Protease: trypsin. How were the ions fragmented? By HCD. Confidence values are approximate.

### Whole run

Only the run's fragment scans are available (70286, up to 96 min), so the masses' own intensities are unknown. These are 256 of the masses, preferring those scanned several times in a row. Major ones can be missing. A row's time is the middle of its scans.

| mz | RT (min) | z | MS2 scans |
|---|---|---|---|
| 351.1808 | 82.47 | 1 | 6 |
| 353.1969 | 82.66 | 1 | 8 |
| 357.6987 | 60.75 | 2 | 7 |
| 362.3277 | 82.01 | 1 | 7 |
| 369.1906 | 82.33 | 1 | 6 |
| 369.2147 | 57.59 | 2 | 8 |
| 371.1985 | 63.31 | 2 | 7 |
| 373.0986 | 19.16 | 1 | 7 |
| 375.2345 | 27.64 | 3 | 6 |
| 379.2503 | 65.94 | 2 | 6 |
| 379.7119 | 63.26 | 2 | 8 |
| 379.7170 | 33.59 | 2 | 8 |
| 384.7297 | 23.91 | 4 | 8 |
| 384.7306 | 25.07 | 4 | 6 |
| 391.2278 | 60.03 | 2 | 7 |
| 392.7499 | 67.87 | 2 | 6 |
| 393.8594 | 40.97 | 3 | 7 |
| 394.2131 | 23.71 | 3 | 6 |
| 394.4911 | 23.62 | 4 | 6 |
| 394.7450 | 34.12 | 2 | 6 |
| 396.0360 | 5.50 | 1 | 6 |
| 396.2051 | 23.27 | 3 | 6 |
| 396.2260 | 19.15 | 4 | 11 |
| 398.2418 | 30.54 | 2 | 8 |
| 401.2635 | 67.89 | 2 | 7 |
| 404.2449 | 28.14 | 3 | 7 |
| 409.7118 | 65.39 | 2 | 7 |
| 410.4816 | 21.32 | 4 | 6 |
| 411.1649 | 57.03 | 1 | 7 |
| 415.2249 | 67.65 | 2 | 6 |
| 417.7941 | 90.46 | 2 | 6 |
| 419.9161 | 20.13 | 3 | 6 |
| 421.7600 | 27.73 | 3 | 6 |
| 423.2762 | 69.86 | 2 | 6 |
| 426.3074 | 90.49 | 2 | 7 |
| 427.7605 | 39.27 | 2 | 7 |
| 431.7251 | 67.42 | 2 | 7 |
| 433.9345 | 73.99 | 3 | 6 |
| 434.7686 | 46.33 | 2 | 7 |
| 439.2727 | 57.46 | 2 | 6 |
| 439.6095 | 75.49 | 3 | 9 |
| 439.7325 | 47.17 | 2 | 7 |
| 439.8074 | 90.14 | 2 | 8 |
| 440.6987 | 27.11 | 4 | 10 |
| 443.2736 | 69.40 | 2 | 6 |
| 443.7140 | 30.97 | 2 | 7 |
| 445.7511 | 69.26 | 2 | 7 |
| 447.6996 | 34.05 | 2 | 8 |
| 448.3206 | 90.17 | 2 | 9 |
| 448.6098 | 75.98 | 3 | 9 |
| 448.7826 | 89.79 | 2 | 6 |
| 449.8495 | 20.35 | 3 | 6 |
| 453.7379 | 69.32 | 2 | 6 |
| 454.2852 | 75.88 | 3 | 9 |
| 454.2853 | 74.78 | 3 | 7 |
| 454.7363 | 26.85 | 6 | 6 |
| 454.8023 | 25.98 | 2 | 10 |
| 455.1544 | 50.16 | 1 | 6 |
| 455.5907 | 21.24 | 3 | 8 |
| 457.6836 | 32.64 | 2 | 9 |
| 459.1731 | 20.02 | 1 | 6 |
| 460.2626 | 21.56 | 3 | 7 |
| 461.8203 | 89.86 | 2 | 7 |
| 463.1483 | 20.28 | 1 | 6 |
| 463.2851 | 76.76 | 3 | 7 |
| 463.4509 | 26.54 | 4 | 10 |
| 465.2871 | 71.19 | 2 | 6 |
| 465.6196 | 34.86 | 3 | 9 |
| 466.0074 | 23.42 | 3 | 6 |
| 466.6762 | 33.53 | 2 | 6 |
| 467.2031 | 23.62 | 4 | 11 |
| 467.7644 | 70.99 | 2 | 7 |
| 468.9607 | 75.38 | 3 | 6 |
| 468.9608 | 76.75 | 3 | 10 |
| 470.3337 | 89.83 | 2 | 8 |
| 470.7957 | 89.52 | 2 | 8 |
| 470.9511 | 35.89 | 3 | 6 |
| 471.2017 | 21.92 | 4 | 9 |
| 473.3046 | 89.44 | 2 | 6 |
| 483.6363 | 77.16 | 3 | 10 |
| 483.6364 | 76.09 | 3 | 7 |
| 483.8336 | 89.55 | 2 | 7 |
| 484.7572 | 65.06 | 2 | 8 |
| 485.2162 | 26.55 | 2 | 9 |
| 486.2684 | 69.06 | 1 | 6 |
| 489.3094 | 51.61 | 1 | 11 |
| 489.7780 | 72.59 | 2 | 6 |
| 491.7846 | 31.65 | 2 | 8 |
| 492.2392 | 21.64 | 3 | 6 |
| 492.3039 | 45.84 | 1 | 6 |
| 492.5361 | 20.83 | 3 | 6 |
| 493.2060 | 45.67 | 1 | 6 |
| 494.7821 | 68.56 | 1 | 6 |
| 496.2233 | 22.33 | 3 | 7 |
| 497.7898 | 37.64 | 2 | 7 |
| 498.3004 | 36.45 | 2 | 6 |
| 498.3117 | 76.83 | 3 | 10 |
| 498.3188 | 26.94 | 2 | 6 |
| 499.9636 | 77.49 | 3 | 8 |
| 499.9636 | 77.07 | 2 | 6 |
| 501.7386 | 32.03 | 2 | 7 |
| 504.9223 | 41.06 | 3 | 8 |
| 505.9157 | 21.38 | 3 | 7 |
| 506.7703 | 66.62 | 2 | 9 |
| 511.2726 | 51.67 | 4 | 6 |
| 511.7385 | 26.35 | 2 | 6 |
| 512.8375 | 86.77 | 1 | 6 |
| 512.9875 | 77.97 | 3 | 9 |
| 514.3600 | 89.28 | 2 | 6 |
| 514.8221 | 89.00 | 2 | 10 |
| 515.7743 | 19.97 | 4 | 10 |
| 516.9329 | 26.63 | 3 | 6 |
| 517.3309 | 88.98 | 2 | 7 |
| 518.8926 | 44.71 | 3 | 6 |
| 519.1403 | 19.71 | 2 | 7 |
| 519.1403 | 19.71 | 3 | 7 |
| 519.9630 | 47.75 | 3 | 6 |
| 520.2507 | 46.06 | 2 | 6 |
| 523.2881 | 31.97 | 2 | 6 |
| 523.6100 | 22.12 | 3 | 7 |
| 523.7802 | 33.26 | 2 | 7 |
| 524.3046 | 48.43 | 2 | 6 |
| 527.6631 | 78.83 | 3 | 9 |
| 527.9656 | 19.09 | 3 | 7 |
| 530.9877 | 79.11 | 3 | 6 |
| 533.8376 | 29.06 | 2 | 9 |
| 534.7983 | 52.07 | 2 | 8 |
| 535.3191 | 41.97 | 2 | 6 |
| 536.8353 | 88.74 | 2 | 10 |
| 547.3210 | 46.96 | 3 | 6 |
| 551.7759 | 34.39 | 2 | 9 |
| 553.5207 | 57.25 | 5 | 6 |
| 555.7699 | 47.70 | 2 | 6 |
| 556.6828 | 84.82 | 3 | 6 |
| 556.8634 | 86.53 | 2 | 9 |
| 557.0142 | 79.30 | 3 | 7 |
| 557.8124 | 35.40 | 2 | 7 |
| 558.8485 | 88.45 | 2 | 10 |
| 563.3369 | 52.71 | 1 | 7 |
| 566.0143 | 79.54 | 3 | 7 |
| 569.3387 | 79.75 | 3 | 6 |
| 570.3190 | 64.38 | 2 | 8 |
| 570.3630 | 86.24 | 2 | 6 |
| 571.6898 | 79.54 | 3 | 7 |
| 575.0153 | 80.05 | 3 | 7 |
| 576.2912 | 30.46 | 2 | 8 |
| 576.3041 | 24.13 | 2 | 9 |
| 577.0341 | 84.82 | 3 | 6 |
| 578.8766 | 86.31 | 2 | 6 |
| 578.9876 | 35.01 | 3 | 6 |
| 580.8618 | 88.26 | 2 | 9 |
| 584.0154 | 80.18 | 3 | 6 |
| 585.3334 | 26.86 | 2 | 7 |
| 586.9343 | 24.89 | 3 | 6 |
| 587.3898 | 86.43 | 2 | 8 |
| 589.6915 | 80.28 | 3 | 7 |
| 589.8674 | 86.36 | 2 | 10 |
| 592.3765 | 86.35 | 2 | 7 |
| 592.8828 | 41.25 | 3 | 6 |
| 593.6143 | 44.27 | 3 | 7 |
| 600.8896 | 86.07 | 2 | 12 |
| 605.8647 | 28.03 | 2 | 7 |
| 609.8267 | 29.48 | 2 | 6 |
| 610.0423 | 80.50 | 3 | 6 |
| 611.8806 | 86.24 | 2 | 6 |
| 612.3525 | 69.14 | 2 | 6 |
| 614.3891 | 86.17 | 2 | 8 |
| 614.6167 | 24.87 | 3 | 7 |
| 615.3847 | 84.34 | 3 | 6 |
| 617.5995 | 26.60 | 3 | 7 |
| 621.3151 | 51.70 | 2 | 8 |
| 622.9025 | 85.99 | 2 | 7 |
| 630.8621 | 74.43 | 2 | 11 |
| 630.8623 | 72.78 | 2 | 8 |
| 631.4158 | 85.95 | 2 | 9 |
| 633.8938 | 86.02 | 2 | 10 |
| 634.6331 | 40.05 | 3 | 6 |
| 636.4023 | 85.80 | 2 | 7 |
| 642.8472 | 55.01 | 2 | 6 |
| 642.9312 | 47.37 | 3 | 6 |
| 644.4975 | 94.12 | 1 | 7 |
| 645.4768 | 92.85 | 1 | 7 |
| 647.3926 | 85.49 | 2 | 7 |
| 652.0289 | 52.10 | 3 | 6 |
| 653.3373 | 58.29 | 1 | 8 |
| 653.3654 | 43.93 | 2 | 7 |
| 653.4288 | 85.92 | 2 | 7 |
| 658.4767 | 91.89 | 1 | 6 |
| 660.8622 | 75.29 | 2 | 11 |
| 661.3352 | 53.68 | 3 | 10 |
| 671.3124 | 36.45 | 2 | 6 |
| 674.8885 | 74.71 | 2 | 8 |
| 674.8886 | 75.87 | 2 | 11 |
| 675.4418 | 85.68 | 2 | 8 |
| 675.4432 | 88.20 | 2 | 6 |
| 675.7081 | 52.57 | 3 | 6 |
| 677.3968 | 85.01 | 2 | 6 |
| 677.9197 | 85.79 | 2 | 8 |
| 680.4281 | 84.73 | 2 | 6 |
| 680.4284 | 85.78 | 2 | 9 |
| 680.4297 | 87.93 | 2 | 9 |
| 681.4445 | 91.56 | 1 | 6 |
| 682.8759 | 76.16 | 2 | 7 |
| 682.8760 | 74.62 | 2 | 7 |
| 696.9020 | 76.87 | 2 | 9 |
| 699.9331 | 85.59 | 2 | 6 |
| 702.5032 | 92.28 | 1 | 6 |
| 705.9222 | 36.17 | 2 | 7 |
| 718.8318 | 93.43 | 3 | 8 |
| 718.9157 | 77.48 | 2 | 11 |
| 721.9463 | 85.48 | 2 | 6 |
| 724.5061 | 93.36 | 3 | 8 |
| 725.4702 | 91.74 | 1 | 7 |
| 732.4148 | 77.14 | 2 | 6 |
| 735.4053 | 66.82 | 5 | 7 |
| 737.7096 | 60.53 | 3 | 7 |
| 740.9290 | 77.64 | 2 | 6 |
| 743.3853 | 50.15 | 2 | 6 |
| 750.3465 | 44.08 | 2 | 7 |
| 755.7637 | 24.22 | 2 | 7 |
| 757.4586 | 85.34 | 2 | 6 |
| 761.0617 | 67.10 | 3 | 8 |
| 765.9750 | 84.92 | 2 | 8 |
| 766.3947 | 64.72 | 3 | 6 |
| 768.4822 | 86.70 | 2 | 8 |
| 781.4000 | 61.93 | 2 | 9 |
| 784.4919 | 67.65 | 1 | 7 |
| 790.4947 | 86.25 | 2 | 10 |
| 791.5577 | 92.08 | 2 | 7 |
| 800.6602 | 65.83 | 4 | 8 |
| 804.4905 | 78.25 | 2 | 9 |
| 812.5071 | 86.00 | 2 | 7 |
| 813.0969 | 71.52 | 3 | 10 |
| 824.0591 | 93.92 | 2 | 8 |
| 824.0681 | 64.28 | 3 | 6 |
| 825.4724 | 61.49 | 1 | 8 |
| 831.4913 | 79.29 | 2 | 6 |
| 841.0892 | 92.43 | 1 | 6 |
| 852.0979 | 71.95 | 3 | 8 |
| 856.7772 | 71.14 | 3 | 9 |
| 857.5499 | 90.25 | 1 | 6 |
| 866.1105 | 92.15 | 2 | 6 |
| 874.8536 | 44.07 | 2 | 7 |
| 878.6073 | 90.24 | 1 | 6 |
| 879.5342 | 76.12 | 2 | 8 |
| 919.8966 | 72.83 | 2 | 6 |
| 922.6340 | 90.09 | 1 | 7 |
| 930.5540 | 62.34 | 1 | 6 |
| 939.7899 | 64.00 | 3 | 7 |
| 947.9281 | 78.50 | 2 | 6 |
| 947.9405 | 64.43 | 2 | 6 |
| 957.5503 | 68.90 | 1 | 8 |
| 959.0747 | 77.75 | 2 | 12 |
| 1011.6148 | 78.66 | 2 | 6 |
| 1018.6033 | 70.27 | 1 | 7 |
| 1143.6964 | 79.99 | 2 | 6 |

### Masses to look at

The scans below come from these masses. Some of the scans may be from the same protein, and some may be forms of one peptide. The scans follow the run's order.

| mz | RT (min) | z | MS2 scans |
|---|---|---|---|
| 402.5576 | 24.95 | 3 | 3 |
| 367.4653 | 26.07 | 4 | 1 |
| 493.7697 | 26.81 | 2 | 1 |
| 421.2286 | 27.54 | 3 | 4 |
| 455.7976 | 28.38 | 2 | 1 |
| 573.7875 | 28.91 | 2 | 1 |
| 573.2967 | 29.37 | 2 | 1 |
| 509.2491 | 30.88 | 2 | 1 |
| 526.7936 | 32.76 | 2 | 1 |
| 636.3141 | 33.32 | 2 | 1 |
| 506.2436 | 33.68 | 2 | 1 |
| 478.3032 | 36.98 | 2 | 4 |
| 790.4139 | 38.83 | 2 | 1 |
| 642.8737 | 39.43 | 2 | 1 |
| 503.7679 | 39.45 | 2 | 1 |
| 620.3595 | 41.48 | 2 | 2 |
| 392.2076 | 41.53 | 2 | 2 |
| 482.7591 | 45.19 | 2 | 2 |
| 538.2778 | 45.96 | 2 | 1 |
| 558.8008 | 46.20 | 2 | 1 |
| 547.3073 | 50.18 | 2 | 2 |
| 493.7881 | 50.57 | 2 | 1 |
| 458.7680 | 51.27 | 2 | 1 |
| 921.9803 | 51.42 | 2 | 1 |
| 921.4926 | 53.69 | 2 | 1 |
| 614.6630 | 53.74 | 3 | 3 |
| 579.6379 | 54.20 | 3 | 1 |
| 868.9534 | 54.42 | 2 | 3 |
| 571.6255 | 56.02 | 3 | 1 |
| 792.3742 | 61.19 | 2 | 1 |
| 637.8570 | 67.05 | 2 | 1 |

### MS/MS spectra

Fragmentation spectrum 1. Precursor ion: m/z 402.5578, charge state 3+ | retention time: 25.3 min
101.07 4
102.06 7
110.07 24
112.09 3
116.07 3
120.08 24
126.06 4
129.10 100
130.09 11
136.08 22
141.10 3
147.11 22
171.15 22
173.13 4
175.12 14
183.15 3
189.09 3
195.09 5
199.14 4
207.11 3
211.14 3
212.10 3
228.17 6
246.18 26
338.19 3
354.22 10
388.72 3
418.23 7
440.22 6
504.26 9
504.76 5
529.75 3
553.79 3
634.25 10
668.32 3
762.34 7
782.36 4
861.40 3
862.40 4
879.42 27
Best candidate: VVKPNSYGDVK (confidence 0.99)
Annotated peaks: 129.10 y1-H2O, 130.09 y1-NH3, 136.08 immonium Y, 147.11 y1, 171.15 a2, 199.14 b2, 212.10 int(PN), 228.17 y2-H2O, 246.18 y2, 418.23 y4, 440.22 y8 2+, 504.26 y9 2+, 553.79 y10 2+, 634.25 int(PNSYGD), 668.32 y6, 782.36 y7, 861.40 y8-H2O, 862.40 y8-NH3, 879.42 y8

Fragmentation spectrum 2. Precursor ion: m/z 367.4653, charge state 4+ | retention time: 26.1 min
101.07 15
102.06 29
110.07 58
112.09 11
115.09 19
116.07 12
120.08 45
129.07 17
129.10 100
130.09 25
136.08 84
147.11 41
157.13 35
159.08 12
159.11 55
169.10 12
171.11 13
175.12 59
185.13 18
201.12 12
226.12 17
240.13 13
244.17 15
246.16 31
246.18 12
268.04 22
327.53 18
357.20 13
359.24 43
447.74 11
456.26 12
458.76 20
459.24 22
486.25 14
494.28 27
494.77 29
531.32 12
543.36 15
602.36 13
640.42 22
Best candidate: TPQKEDKPAILAR (confidence 0.90)
Annotated peaks: 101.07 immonium Q, 102.06 immonium E, 112.09 immonium R-NH3, 171.11 a2, 175.12 y1, 246.16 y2, 359.24 y3, 543.36 y5, 640.42 y6

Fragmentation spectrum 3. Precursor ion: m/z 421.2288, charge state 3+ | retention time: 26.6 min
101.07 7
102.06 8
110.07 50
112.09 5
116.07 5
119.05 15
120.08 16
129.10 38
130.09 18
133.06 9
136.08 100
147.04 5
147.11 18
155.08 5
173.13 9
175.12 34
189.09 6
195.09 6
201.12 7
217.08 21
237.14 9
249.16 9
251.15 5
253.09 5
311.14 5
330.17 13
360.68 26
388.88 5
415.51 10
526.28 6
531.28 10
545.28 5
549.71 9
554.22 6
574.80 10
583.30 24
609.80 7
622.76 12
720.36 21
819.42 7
Best candidate: ISELVHGHVDR (confidence 0.99)
Annotated peaks: 102.06 immonium E, 110.07 immonium H, 112.09 immonium R-NH3, 173.13 a2, 175.12 y1, 201.12 b2, 330.17 b3, 360.68 y6 2+, 526.28 y4, 531.28 y9 2+, 574.80 y10 2+, 583.30 y5, 720.36 y6, 819.42 y7

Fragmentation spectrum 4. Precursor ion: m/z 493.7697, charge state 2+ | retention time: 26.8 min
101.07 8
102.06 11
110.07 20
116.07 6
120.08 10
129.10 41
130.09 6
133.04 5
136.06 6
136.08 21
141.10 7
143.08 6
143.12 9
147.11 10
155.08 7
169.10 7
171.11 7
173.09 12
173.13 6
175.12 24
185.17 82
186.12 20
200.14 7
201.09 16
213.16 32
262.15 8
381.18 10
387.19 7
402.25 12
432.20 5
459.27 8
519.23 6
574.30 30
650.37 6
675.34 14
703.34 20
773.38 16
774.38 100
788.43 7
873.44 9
Best candidate: LVAEGDQVR (confidence 0.99)
Annotated peaks: 101.07 immonium Q, 102.06 immonium E, 143.12 int(VA-CO), 171.11 int(VA), 173.09 int(AE-CO), 175.12 y1, 185.17 a2, 201.09 int(AE), 213.16 b2, 402.25 y3, 574.30 y5, 703.34 y6, 774.38 y7, 873.44 y8

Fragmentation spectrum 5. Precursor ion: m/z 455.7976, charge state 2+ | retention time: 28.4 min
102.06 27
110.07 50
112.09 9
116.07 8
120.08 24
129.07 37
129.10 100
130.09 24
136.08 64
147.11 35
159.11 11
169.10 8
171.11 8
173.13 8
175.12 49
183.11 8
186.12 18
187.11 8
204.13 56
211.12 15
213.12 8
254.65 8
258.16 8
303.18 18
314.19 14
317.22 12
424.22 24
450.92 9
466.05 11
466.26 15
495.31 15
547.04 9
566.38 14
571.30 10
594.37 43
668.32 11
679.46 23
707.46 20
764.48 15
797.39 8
Best candidate: ARPGIVIGK (confidence 0.99)
Annotated peaks: 112.09 immonium R-NH3, 129.10 y1-H2O, 130.09 y1-NH3, 147.11 y1, 186.12 y2-H2O, 187.11 y2-NH3, 204.13 y2, 211.12 b2-NH3, 317.22 y3, 495.31 b5, 566.38 a6, 594.37 b6, 679.46 a7, 707.46 b7, 764.48 b8

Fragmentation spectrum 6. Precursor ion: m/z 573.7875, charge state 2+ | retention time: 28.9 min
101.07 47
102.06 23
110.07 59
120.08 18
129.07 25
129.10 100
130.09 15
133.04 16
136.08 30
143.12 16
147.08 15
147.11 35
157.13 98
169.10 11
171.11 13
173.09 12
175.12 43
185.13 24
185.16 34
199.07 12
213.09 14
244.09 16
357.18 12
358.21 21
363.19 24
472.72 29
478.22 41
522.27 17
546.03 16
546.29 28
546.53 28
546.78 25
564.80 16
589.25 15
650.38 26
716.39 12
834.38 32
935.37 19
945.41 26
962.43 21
Best candidate: ALQDLQN[Deamidated]SEK (confidence 0.99)
Annotated peaks: 101.07 immonium Q, 102.06 immonium E, 129.10 y1-H2O, 130.09 y1-NH3, 147.11 y1, 157.13 a2, 185.13 b2, 357.18 int(LQD), 363.19 y3, 472.72 y8-H2O 2+, 478.22 y4, 589.25 y5-NH3, 834.38 y7, 945.41 y8-NH3

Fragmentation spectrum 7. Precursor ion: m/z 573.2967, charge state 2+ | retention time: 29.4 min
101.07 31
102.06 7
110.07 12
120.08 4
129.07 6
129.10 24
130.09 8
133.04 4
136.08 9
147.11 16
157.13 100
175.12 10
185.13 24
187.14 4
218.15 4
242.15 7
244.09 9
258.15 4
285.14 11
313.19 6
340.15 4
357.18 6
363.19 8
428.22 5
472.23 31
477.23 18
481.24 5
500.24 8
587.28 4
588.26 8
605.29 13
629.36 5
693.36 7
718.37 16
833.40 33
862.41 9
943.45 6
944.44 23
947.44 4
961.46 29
Relative to scan 6, the neutral mass is about 0.98 Da lighter. The peaks in common include that scan's b2, y1 and y3. Moved by the same mass: that scan's y4 to 477.23, y7 to 833.40.
Best candidate: ALQDLQNSEK (confidence 0.99)
Annotated peaks: 101.07 immonium Q, 102.06 immonium E, 129.10 y1-H2O, 130.09 y1-NH3, 147.11 y1, 157.13 a2, 185.13 b2, 242.15 int(LQ), 244.09 int(QD), 258.15 y2-H2O, 313.19 b3, 357.18 int(LQD), 363.19 y3, 428.22 b4, 472.23 y8-H2O 2+, 477.23 y4, 587.28 y5-H2O, 588.26 y5-NH3, 605.29 y5, 718.37 y6, 833.40 y7, 943.45 y8-H2O, 944.44 y8-NH3, 961.46 y8

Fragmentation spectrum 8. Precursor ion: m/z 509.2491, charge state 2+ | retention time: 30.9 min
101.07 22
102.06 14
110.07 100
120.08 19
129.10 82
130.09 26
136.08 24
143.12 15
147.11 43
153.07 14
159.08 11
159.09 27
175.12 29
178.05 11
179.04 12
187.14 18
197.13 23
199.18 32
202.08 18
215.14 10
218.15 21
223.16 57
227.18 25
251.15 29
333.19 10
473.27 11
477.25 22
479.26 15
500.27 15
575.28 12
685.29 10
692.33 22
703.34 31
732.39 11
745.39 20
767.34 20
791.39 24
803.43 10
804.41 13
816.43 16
Best candidate: HITDM[Oxidation]AWK (confidence 0.50)
Annotated peaks: 110.07 immonium H, 129.10 y1-H2O, 130.09 y1-NH3, 147.11 y1, 159.09 immonium W, 223.16 a2, 251.15 b2, 333.19 y2, 477.25 precursor-CH4SO 2+, 685.29 b6, 703.34 y6-CH4SO, 767.34 y6, 816.43 y7-CH4SO

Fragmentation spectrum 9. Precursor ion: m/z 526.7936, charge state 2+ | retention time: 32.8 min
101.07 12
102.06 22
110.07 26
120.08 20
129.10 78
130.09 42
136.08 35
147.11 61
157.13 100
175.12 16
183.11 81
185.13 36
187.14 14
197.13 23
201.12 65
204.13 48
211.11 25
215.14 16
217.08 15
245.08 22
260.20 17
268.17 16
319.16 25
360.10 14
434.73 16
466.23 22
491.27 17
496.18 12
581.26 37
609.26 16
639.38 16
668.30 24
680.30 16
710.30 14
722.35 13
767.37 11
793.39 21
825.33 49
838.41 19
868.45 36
Best candidate: ALNDHELIK (confidence 0.99)
Annotated peaks: 102.06 immonium E, 110.07 immonium H, 129.10 y1-H2O, 130.09 y1-NH3, 147.11 y1, 157.13 a2, 185.13 b2, 260.20 y2, 434.73 y7 2+, 491.27 y8 2+, 496.18 int(NDHE), 639.38 y5, 680.30 b6, 793.39 b7, 868.45 y7

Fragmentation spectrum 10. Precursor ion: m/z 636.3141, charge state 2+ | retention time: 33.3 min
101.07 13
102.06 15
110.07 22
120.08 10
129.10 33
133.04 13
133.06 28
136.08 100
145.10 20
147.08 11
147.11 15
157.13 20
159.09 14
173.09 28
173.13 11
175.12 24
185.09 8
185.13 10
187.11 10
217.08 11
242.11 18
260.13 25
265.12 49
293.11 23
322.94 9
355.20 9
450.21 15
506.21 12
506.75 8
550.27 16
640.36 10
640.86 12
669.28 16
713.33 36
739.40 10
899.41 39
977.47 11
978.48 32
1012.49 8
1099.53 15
Best candidate: TASLWSNHAER (confidence 0.99)
Annotated peaks: 102.06 immonium E, 110.07 immonium H, 145.10 a2, 159.09 immonium W, 173.09 b2, 175.12 y1, 242.11 b3-H2O, 260.13 b3, 355.20 b4-H2O, 450.21 y7 2+, 506.75 y8 2+, 550.27 y9 2+, 713.33 y6, 899.41 y7, 1012.49 y8, 1099.53 y9

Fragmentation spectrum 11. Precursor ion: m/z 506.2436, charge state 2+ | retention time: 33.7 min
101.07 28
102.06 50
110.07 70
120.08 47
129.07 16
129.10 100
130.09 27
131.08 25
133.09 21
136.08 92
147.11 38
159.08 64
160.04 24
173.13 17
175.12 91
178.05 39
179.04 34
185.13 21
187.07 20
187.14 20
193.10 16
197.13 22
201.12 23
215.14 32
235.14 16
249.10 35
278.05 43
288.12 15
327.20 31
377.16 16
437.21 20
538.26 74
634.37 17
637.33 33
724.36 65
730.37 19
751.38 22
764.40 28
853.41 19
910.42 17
Best candidate: TGESVTFDR (confidence 0.99)
Annotated peaks: 102.06 immonium E, 120.08 immonium F, 131.08 a2, 159.08 b2, 175.12 y1, 288.12 b3, 437.21 y3, 538.26 y4, 637.33 y5, 724.36 y6, 853.41 y7, 910.42 y8

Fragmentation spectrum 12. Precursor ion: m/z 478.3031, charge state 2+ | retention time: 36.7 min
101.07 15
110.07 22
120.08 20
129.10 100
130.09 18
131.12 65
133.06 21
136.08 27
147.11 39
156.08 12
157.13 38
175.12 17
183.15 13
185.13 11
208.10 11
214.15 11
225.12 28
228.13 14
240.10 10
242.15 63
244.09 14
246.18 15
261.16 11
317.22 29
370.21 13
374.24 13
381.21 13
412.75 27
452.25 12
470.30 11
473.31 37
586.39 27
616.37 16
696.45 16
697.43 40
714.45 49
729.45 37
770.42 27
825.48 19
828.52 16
Best candidate: LQQIGVAVK (confidence 0.99)
Annotated peaks: 101.07 immonium Q, 129.10 y1-H2O, 130.09 y1-NH3, 147.11 y1, 214.15 a2, 225.12 b2-NH3, 228.13 int(GVA), 242.15 b2, 246.18 y2, 317.22 y3, 370.21 b3, 473.31 y5, 586.39 y6, 697.43 y7-NH3, 714.45 y7, 825.48 y8-NH3

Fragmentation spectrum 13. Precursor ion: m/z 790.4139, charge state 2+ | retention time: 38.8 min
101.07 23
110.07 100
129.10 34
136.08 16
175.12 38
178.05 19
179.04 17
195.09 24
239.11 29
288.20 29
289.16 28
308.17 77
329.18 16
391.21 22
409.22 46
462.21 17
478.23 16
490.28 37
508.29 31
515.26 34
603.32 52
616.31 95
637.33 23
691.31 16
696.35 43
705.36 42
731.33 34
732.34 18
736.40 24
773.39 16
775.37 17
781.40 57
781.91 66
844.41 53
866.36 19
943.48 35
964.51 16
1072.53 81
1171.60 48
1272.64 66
Best candidate: IGHTVEVLDTPENR (confidence 0.99)
Annotated peaks: 110.07 immonium H, 175.12 y1, 195.09 int(GH), 239.11 int(HT), 289.16 y2, 308.17 b3, 391.21 b4-H2O, 409.22 b4, 490.28 b5-H2O, 508.29 b5, 515.26 y4, 616.31 y5, 637.33 b6, 696.35 y12-H2O 2+, 705.36 y12 2+, 731.33 y6, 736.40 b7, 781.40 precursor-H2O 2+, 781.91 precursor-H2O 2+ isotope, 844.41 y7, 943.48 y8, 964.51 b9, 1072.53 y9, 1171.60 y10, 1272.64 y11

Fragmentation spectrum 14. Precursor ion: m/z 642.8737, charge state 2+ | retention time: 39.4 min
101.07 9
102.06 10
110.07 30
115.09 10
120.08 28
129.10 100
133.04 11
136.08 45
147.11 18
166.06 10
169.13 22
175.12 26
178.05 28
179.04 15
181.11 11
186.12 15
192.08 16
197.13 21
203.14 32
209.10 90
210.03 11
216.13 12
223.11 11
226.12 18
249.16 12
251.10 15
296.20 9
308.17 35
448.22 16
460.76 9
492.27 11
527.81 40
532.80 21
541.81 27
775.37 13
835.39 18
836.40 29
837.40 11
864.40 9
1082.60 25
Best candidate: AHVTKPVVSYIA (confidence 0.35)
Annotated peaks: 110.07 immonium H, 136.08 immonium Y, 181.11 a2, 203.14 y2, 209.10 b2, 296.20 int(PVV), 308.17 b3, 532.80 b10-H2O 2+, 541.81 b10 2+, 1082.60 b10

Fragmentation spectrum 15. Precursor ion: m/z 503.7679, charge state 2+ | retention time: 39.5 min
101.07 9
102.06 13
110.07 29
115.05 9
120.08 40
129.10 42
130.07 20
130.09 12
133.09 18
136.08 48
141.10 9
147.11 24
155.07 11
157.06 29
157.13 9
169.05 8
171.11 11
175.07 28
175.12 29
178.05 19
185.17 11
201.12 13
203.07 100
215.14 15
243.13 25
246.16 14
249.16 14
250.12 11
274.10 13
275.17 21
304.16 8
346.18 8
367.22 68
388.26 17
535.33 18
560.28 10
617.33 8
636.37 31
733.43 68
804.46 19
Best candidate: SDAPTFIGAK (confidence 0.99)
Annotated peaks: 120.08 immonium F, 129.10 y1-H2O, 130.09 y1-NH3, 147.11 y1, 171.11 int(IG), 175.07 a2, 201.12 y2-NH3, 203.07 b2, 274.10 b3, 275.17 y3, 346.18 int(PTF), 367.22 y7 2+, 388.26 y4, 535.33 y5, 636.37 y6, 733.43 y7, 804.46 y8

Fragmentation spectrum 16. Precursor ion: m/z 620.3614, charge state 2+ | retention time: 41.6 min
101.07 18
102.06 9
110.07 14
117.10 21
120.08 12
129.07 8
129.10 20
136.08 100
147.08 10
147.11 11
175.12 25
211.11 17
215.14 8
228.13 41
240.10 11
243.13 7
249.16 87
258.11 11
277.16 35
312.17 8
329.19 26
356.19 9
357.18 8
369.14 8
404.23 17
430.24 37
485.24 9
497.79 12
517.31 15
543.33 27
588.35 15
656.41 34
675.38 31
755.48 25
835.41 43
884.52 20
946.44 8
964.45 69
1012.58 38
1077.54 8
Best candidate: VQQEVLITPGR (confidence 0.99)
Annotated peaks: 101.07 immonium Q, 102.06 immonium E, 175.12 y1, 211.11 b2-NH3, 228.13 b2, 312.17 y3-NH3, 329.19 y3, 356.19 b3, 357.18 int(QEV), 430.24 y4, 485.24 b4, 497.79 y9-H2O 2+, 543.33 y5, 656.41 y6, 755.48 y7, 884.52 y8, 1012.58 y9

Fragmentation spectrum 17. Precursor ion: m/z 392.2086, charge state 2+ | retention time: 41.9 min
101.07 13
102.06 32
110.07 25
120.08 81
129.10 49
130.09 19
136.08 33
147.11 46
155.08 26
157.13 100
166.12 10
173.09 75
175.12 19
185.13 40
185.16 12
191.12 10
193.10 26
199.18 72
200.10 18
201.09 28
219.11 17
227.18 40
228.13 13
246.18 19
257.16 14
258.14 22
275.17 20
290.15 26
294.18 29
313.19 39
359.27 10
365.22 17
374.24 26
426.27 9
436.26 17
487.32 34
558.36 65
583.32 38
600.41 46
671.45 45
Best candidate: AEFAAFK (confidence 0.99)
Annotated peaks: 102.06 immonium E, 120.08 immonium F, 129.10 y1-H2O, 130.09 y1-NH3, 147.11 y1, 173.09 a2, 201.09 b2, 290.15 int(FAA), 294.18 y2, 365.22 y3, 436.26 y4, 583.32 y5

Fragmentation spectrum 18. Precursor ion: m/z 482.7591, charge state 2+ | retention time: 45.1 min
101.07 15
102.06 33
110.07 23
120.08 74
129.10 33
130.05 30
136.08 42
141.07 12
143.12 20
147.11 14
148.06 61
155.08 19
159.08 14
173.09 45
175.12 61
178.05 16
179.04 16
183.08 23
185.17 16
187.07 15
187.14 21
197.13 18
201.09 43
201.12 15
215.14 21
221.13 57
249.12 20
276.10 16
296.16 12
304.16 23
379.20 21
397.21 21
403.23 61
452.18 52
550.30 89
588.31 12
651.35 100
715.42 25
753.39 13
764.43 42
Best candidate: EALTFVER (confidence 0.99)
Annotated peaks: 102.06 a1, 120.08 immonium F, 173.09 a2, 175.12 y1, 183.08 b2-H2O, 187.14 int(LT-CO), 197.13 int(LT-H2O), 201.09 b2, 215.14 int(LT), 221.13 int(TF-CO), 249.12 int(TF), 296.16 b3-H2O, 304.16 y2, 397.21 b4-H2O, 403.23 y3, 550.30 y4, 651.35 y5, 764.43 y6

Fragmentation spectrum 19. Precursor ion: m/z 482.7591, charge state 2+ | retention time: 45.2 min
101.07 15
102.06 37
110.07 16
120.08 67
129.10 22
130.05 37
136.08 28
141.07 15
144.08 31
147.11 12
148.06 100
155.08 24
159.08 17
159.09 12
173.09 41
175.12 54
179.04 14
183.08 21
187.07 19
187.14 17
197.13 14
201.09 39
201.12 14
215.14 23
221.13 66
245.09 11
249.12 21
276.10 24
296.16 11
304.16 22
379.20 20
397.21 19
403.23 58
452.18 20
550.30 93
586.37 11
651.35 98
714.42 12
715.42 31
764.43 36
The same precursor as scan 18 and at about the same time. Shared peaks include scan 18's b2, y1, y2, y3, y4, y5 and y6.
Best candidate: EALTFVER (confidence 0.99)
Annotated peaks: 102.06 a1, 120.08 immonium F, 173.09 a2, 175.12 y1, 183.08 b2-H2O, 187.14 int(LT-CO), 197.13 int(LT-H2O), 201.09 b2, 215.14 int(LT), 221.13 int(TF-CO), 249.12 int(TF), 296.16 b3-H2O, 304.16 y2, 397.21 b4-H2O, 403.23 y3, 550.30 y4, 651.35 y5, 764.43 y6

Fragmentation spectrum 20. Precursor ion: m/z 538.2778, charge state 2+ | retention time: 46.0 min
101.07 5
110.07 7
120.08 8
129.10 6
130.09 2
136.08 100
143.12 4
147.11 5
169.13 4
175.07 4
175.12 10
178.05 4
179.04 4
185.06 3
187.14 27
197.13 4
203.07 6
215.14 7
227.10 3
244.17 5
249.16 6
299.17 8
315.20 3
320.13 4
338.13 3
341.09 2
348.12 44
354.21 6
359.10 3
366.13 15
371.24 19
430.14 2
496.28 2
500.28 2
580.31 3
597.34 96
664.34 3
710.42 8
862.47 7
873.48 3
Best candidate: DSYIPEPVR (confidence 0.99)
Annotated peaks: 136.08 immonium Y, 169.13 int(PV-CO), 175.07 a2, 175.12 y1, 185.06 b2-H2O, 197.13 int(PV), 203.07 b2, 227.10 int(PE), 299.17 y5 2+, 338.13 a3, 348.12 b3-H2O, 354.21 y3-NH3, 366.13 b3, 371.24 y3, 500.28 y4, 580.31 y5-NH3, 597.34 y5, 710.42 y6, 873.48 y7

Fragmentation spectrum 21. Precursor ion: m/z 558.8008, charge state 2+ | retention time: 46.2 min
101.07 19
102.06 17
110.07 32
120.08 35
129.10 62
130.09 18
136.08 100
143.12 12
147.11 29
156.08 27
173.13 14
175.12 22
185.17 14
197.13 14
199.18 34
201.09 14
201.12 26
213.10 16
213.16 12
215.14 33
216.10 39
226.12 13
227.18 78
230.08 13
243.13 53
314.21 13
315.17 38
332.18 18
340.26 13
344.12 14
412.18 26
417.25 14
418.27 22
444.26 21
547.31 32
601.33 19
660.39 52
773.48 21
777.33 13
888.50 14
Best candidate: GGNDLLETGIK (confidence 0.99)
Annotated peaks: 102.06 immonium E, 129.10 y1-H2O, 130.09 y1-NH3, 147.11 y1, 344.12 b4, 418.27 y4, 547.31 y5, 660.39 y6, 773.48 y7, 888.50 y8

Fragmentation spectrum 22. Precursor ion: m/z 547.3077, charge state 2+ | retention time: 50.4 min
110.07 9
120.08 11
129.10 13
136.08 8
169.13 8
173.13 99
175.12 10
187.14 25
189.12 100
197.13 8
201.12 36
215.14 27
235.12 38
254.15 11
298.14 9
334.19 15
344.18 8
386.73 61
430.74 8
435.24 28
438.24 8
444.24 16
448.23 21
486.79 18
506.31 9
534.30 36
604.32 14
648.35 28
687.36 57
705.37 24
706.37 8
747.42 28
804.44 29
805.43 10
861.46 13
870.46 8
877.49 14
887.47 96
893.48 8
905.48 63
Best candidate: SLPHVNVGTIG (confidence 0.99)
Annotated peaks: 110.07 immonium H, 173.13 a2, 187.14 int(TI-CO), 189.12 y2, 197.13 int(TI-H2O), 201.12 b2, 215.14 int(TI), 235.12 int(PH), 334.19 int(PHV), 435.24 b4, 438.24 y9-H2O 2+, 444.24 b9-H2O 2+, 448.23 int(PHVN), 506.31 a5, 534.30 b5, 604.32 int(PHVNVG), 648.35 b6, 747.42 b7, 804.44 b8, 877.49 a9, 887.47 b9-H2O, 893.48 y9, 905.48 b9

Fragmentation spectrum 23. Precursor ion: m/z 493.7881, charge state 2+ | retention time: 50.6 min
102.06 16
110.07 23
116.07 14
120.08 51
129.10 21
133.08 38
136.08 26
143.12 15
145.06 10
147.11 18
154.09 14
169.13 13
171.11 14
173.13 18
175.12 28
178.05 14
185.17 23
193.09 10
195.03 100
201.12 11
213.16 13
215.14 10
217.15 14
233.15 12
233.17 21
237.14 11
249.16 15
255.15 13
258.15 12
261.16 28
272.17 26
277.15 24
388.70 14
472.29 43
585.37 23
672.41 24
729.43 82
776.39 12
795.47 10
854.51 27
Best candidate: SGLGSISIPR (confidence 0.99)
Annotated peaks: 145.06 b2, 175.12 y1, 255.15 y2-NH3, 258.15 b3, 272.17 y2, 472.29 y4, 585.37 y5, 672.41 y6, 729.43 y7

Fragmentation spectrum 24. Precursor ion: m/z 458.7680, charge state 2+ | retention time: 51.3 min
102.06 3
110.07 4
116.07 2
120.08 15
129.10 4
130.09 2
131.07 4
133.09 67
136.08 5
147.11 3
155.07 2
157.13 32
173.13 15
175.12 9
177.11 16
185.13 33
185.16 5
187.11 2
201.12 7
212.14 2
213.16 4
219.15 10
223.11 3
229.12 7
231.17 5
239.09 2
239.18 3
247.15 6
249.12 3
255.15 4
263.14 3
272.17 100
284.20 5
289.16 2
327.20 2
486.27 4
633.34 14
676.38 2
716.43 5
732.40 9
Best candidate: ALVFVDPR (confidence 0.99)
Annotated peaks: 120.08 immonium F, 157.13 a2, 175.12 y1, 185.13 b2, 185.16 int(LV-CO), 213.16 int(LV), 219.15 int(VF-CO), 247.15 int(VF), 255.15 y2-NH3, 272.17 y2, 284.20 b3, 486.27 y4, 633.34 y5, 732.40 y6

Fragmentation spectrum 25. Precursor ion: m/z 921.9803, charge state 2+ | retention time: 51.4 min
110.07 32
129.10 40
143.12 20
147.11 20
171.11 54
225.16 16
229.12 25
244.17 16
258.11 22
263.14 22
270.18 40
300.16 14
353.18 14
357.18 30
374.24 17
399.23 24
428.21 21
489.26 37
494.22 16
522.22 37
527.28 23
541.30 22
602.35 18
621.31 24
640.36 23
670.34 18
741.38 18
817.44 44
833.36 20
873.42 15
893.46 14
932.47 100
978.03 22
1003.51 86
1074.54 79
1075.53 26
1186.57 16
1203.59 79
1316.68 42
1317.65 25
Best candidate: VAVEQLEAAN[Deamidated]SQIDQVK (confidence 0.99)
Annotated peaks: 129.10 y1-H2O, 143.12 a2, 147.11 y1, 171.11 b2, 229.12 int(VE), 258.11 int(EQ), 270.18 b3, 300.16 int(AVE), 357.18 int(VEQ), 374.24 y3, 399.23 b4, 428.21 int(AVEQ), 489.26 y4, 527.28 b5, 602.35 y5, 640.36 b6, 817.44 y7, 893.46 b9-H2O, 932.47 y8, 1003.51 y9, 1074.54 y10, 1186.57 y11-NH3, 1203.59 y11, 1316.68 y12

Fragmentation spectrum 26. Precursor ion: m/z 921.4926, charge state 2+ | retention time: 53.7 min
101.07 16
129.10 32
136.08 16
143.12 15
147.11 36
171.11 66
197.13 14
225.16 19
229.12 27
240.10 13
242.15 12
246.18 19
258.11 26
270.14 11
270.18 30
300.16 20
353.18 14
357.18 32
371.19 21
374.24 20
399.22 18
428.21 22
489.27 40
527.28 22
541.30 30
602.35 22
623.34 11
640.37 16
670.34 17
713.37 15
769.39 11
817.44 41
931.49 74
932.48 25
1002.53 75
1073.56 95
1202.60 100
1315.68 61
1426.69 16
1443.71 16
Relative to scan 25, the neutral mass is about 0.98 Da lighter. The peaks in common include scan 25's b4, b5, b6, y1, y3, y4, y5 and y7. Moved by the same mass: that scan's y8 to 931.49, y9 to 1002.53, y10 to 1073.56, y11 to 1202.60, y12 to 1315.68.
Best candidate: VAVEQLEAANSQIDQVK (confidence 0.99)
Annotated peaks: 101.07 immonium Q, 129.10 y1-H2O, 143.12 a2, 147.11 y1, 171.11 b2, 229.12 int(VE), 240.10 int(EQ-H2O), 242.15 int(QL), 246.18 y2, 258.11 int(EQ), 270.18 b3, 300.16 int(AVE), 353.18 int(EQL-H2O), 357.18 int(VEQ), 371.19 int(EQL), 374.24 y3, 399.22 b4, 428.21 int(AVEQ), 489.27 y4, 527.28 b5, 602.35 y5, 623.34 b6-NH3, 640.37 b6, 817.44 y7, 931.49 y8, 1002.53 y9, 1073.56 y10, 1202.60 y11, 1315.68 y12

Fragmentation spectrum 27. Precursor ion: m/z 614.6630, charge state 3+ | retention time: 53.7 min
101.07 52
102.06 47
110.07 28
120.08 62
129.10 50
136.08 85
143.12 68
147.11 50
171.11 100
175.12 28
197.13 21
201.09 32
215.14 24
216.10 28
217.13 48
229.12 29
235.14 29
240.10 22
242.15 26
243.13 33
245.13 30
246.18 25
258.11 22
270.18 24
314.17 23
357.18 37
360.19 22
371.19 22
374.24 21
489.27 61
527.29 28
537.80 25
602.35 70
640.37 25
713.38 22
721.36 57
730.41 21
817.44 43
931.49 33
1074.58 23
The same neutral mass as scan 26, in a different charge state and at about the same time. The peaks in common include scan 26's b6, y1, y2, y3, y4, y5, y7 and y8.
Best candidate: VAVEQLEAANSQIDQVK (confidence 0.99)
Annotated peaks: 101.07 immonium Q, 102.06 immonium E, 129.10 y1-H2O, 143.12 a2, 147.11 y1, 171.11 b2, 246.18 y2, 270.18 b3, 314.17 int(LEA), 357.18 int(VEQ), 371.19 int(EQL), 374.24 y3, 489.27 y4, 527.29 b5, 602.35 y5, 640.37 b6, 713.38 y6-NH3, 730.41 y6, 817.44 y7, 931.49 y8

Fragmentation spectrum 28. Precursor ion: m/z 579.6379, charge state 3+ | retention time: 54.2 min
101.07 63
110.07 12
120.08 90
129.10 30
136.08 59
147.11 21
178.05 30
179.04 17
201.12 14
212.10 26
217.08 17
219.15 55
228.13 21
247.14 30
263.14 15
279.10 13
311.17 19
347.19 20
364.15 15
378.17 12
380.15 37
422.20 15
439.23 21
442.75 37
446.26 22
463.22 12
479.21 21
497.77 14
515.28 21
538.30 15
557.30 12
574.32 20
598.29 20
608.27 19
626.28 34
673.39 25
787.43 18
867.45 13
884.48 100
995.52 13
Best candidate: VFTDYVQPNVQVAEK (confidence 0.99)
Annotated peaks: 101.07 immonium Q, 120.08 immonium F, 129.10 y1-H2O, 136.08 immonium Y, 147.11 y1, 212.10 int(PN), 217.08 int(TD), 219.15 a2, 228.13 int(VQ), 247.14 b2, 263.14 int(YV), 279.10 int(DY), 311.17 int(PNV), 347.19 y3, 364.15 int(FTD), 378.17 int(DYV), 380.15 int(TDY), 439.23 int(VQPN), 442.75 y8 2+, 446.26 y4, 463.22 b4, 479.21 int(TDYV), 497.77 y9-H2O 2+, 538.30 int(PNVQV), 557.30 y5-NH3, 574.32 y5, 598.29 a5, 608.27 b5-H2O, 626.28 b5, 673.39 y6, 787.43 y7, 867.45 y8-NH3, 884.48 y8, 995.52 y9-NH3

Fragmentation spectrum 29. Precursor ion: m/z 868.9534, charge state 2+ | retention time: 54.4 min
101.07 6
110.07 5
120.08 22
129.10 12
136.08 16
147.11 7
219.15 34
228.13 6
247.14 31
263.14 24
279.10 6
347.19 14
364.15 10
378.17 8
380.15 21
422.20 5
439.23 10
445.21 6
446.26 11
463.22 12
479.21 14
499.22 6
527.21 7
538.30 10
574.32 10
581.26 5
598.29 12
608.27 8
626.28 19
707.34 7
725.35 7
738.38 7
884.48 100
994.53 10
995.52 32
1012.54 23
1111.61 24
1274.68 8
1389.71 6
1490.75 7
Same neutral mass as scan 28, in a different charge state and at about the same time. The peaks in common include that scan's b2, b4, b5, y1, y3, y4, y5 and y8.
Best candidate: VFTDYVQPNVQVAEK (confidence 0.99)
Annotated peaks: 101.07 immonium Q, 120.08 immonium F, 129.10 y1-H2O, 136.08 immonium Y, 147.11 y1, 219.15 a2, 228.13 int(VQ), 247.14 b2, 263.14 int(YV), 279.10 int(DY), 347.19 y3, 364.15 int(FTD), 378.17 int(DYV), 380.15 int(TDY), 439.23 int(VQPN), 445.21 b4-H2O, 446.26 y4, 463.22 b4, 479.21 int(TDYV), 527.21 int(FTDY), 538.30 int(PNVQV), 574.32 y5, 598.29 a5, 608.27 b5-H2O, 626.28 b5, 707.34 b6-H2O, 725.35 b6, 884.48 y8, 994.53 y9-H2O, 995.52 y9-NH3, 1012.54 y9, 1111.61 y10, 1274.68 y11, 1389.71 y12, 1490.75 y13

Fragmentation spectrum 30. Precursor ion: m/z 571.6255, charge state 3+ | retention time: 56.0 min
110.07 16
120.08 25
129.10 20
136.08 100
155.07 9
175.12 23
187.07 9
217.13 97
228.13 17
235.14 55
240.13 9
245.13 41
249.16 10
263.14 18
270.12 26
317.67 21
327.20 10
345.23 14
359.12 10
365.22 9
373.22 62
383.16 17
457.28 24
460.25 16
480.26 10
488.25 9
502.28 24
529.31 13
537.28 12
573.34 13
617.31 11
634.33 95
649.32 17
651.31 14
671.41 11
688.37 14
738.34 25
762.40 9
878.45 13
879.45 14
Best candidate: KDYELLNVSYDPTR (confidence 0.99)
Annotated peaks: 136.08 immonium Y, 175.12 y1, 327.20 int(LNV), 373.22 y3, 488.25 y4, 649.32 b5, 651.31 y5, 738.34 y6, 762.40 b6

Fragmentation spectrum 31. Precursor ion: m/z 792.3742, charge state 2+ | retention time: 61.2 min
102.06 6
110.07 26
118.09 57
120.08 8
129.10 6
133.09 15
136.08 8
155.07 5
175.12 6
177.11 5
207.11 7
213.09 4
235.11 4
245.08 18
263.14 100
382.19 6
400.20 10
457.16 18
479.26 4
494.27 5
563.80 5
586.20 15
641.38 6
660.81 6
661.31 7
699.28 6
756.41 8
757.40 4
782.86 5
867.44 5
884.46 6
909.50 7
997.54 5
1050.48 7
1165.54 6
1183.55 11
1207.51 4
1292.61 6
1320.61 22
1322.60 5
Best candidate: AYGEINDFEEQLR (confidence 0.90)
Annotated peaks: 102.06 immonium E, 120.08 immonium F, 136.08 immonium Y, 175.12 y1, 207.11 a2, 235.11 b2, 1050.48 y8, 1292.61 y10

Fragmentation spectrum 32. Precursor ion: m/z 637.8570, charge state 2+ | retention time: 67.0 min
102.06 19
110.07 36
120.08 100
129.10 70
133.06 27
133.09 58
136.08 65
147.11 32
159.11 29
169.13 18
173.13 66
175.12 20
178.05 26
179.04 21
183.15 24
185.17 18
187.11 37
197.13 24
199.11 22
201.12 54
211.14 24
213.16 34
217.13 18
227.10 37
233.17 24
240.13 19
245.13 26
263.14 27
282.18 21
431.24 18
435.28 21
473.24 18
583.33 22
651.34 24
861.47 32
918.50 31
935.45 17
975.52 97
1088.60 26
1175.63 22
Best candidate: VSLGGPIFDIEK (confidence 0.99)
Annotated peaks: 102.06 immonium E, 120.08 immonium F, 129.10 y1-H2O, 147.11 y1, 159.11 a2, 187.11 b2, 282.18 b3-H2O, 431.24 y7 2+, 473.24 int(PIFD), 651.34 y5, 861.47 y7, 918.50 y8, 975.52 y9, 1088.60 y10, 1175.63 y11

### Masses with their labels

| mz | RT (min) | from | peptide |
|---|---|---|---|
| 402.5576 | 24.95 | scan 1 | VVKPNSYGDVK |
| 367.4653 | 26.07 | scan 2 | TPQKEDKPAILAR |
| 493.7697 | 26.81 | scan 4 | LVAEGDQVR |
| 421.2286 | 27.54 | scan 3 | ISELVHGHVDR |
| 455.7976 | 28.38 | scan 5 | ARPGIVIGK |
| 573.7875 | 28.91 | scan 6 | ALQDLQN[Deamidated]SEK |
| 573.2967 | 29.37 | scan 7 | ALQDLQNSEK |
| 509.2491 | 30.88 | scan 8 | HITDM[Oxidation]AWK (only a guess) |
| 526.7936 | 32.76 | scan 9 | ALNDHELIK |
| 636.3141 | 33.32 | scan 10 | TASLWSNHAER |
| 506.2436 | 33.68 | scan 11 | TGESVTFDR |
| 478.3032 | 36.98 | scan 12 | LQQIGVAVK |
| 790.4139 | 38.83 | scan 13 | IGHTVEVLDTPENR |
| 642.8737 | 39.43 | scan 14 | AHVTKPVVSYIA (only a guess) |
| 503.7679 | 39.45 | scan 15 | SDAPTFIGAK |
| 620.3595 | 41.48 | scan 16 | VQQEVLITPGR |
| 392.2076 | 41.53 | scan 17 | AEFAAFK |
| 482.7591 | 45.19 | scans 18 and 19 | EALTFVER |
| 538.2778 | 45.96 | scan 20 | DSYIPEPVR |
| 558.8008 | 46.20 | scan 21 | GGNDLLETGIK |
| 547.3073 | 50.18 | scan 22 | SLPHVNVGTIG |
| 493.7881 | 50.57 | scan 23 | SGLGSISIPR |
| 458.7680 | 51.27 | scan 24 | ALVFVDPR |
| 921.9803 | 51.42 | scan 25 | VAVEQLEAAN[Deamidated]SQIDQVK |
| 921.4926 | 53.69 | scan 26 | VAVEQLEAANSQIDQVK |
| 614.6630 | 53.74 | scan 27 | VAVEQLEAANSQIDQVK |
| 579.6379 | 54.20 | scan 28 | VFTDYVQPNVQVAEK |
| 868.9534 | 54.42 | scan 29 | VFTDYVQPNVQVAEK |
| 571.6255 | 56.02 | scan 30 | KDYELLNVSYDPTR |
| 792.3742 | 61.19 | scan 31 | AYGEINDFEEQLR |
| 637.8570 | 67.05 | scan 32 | VSLGGPIFDIEK |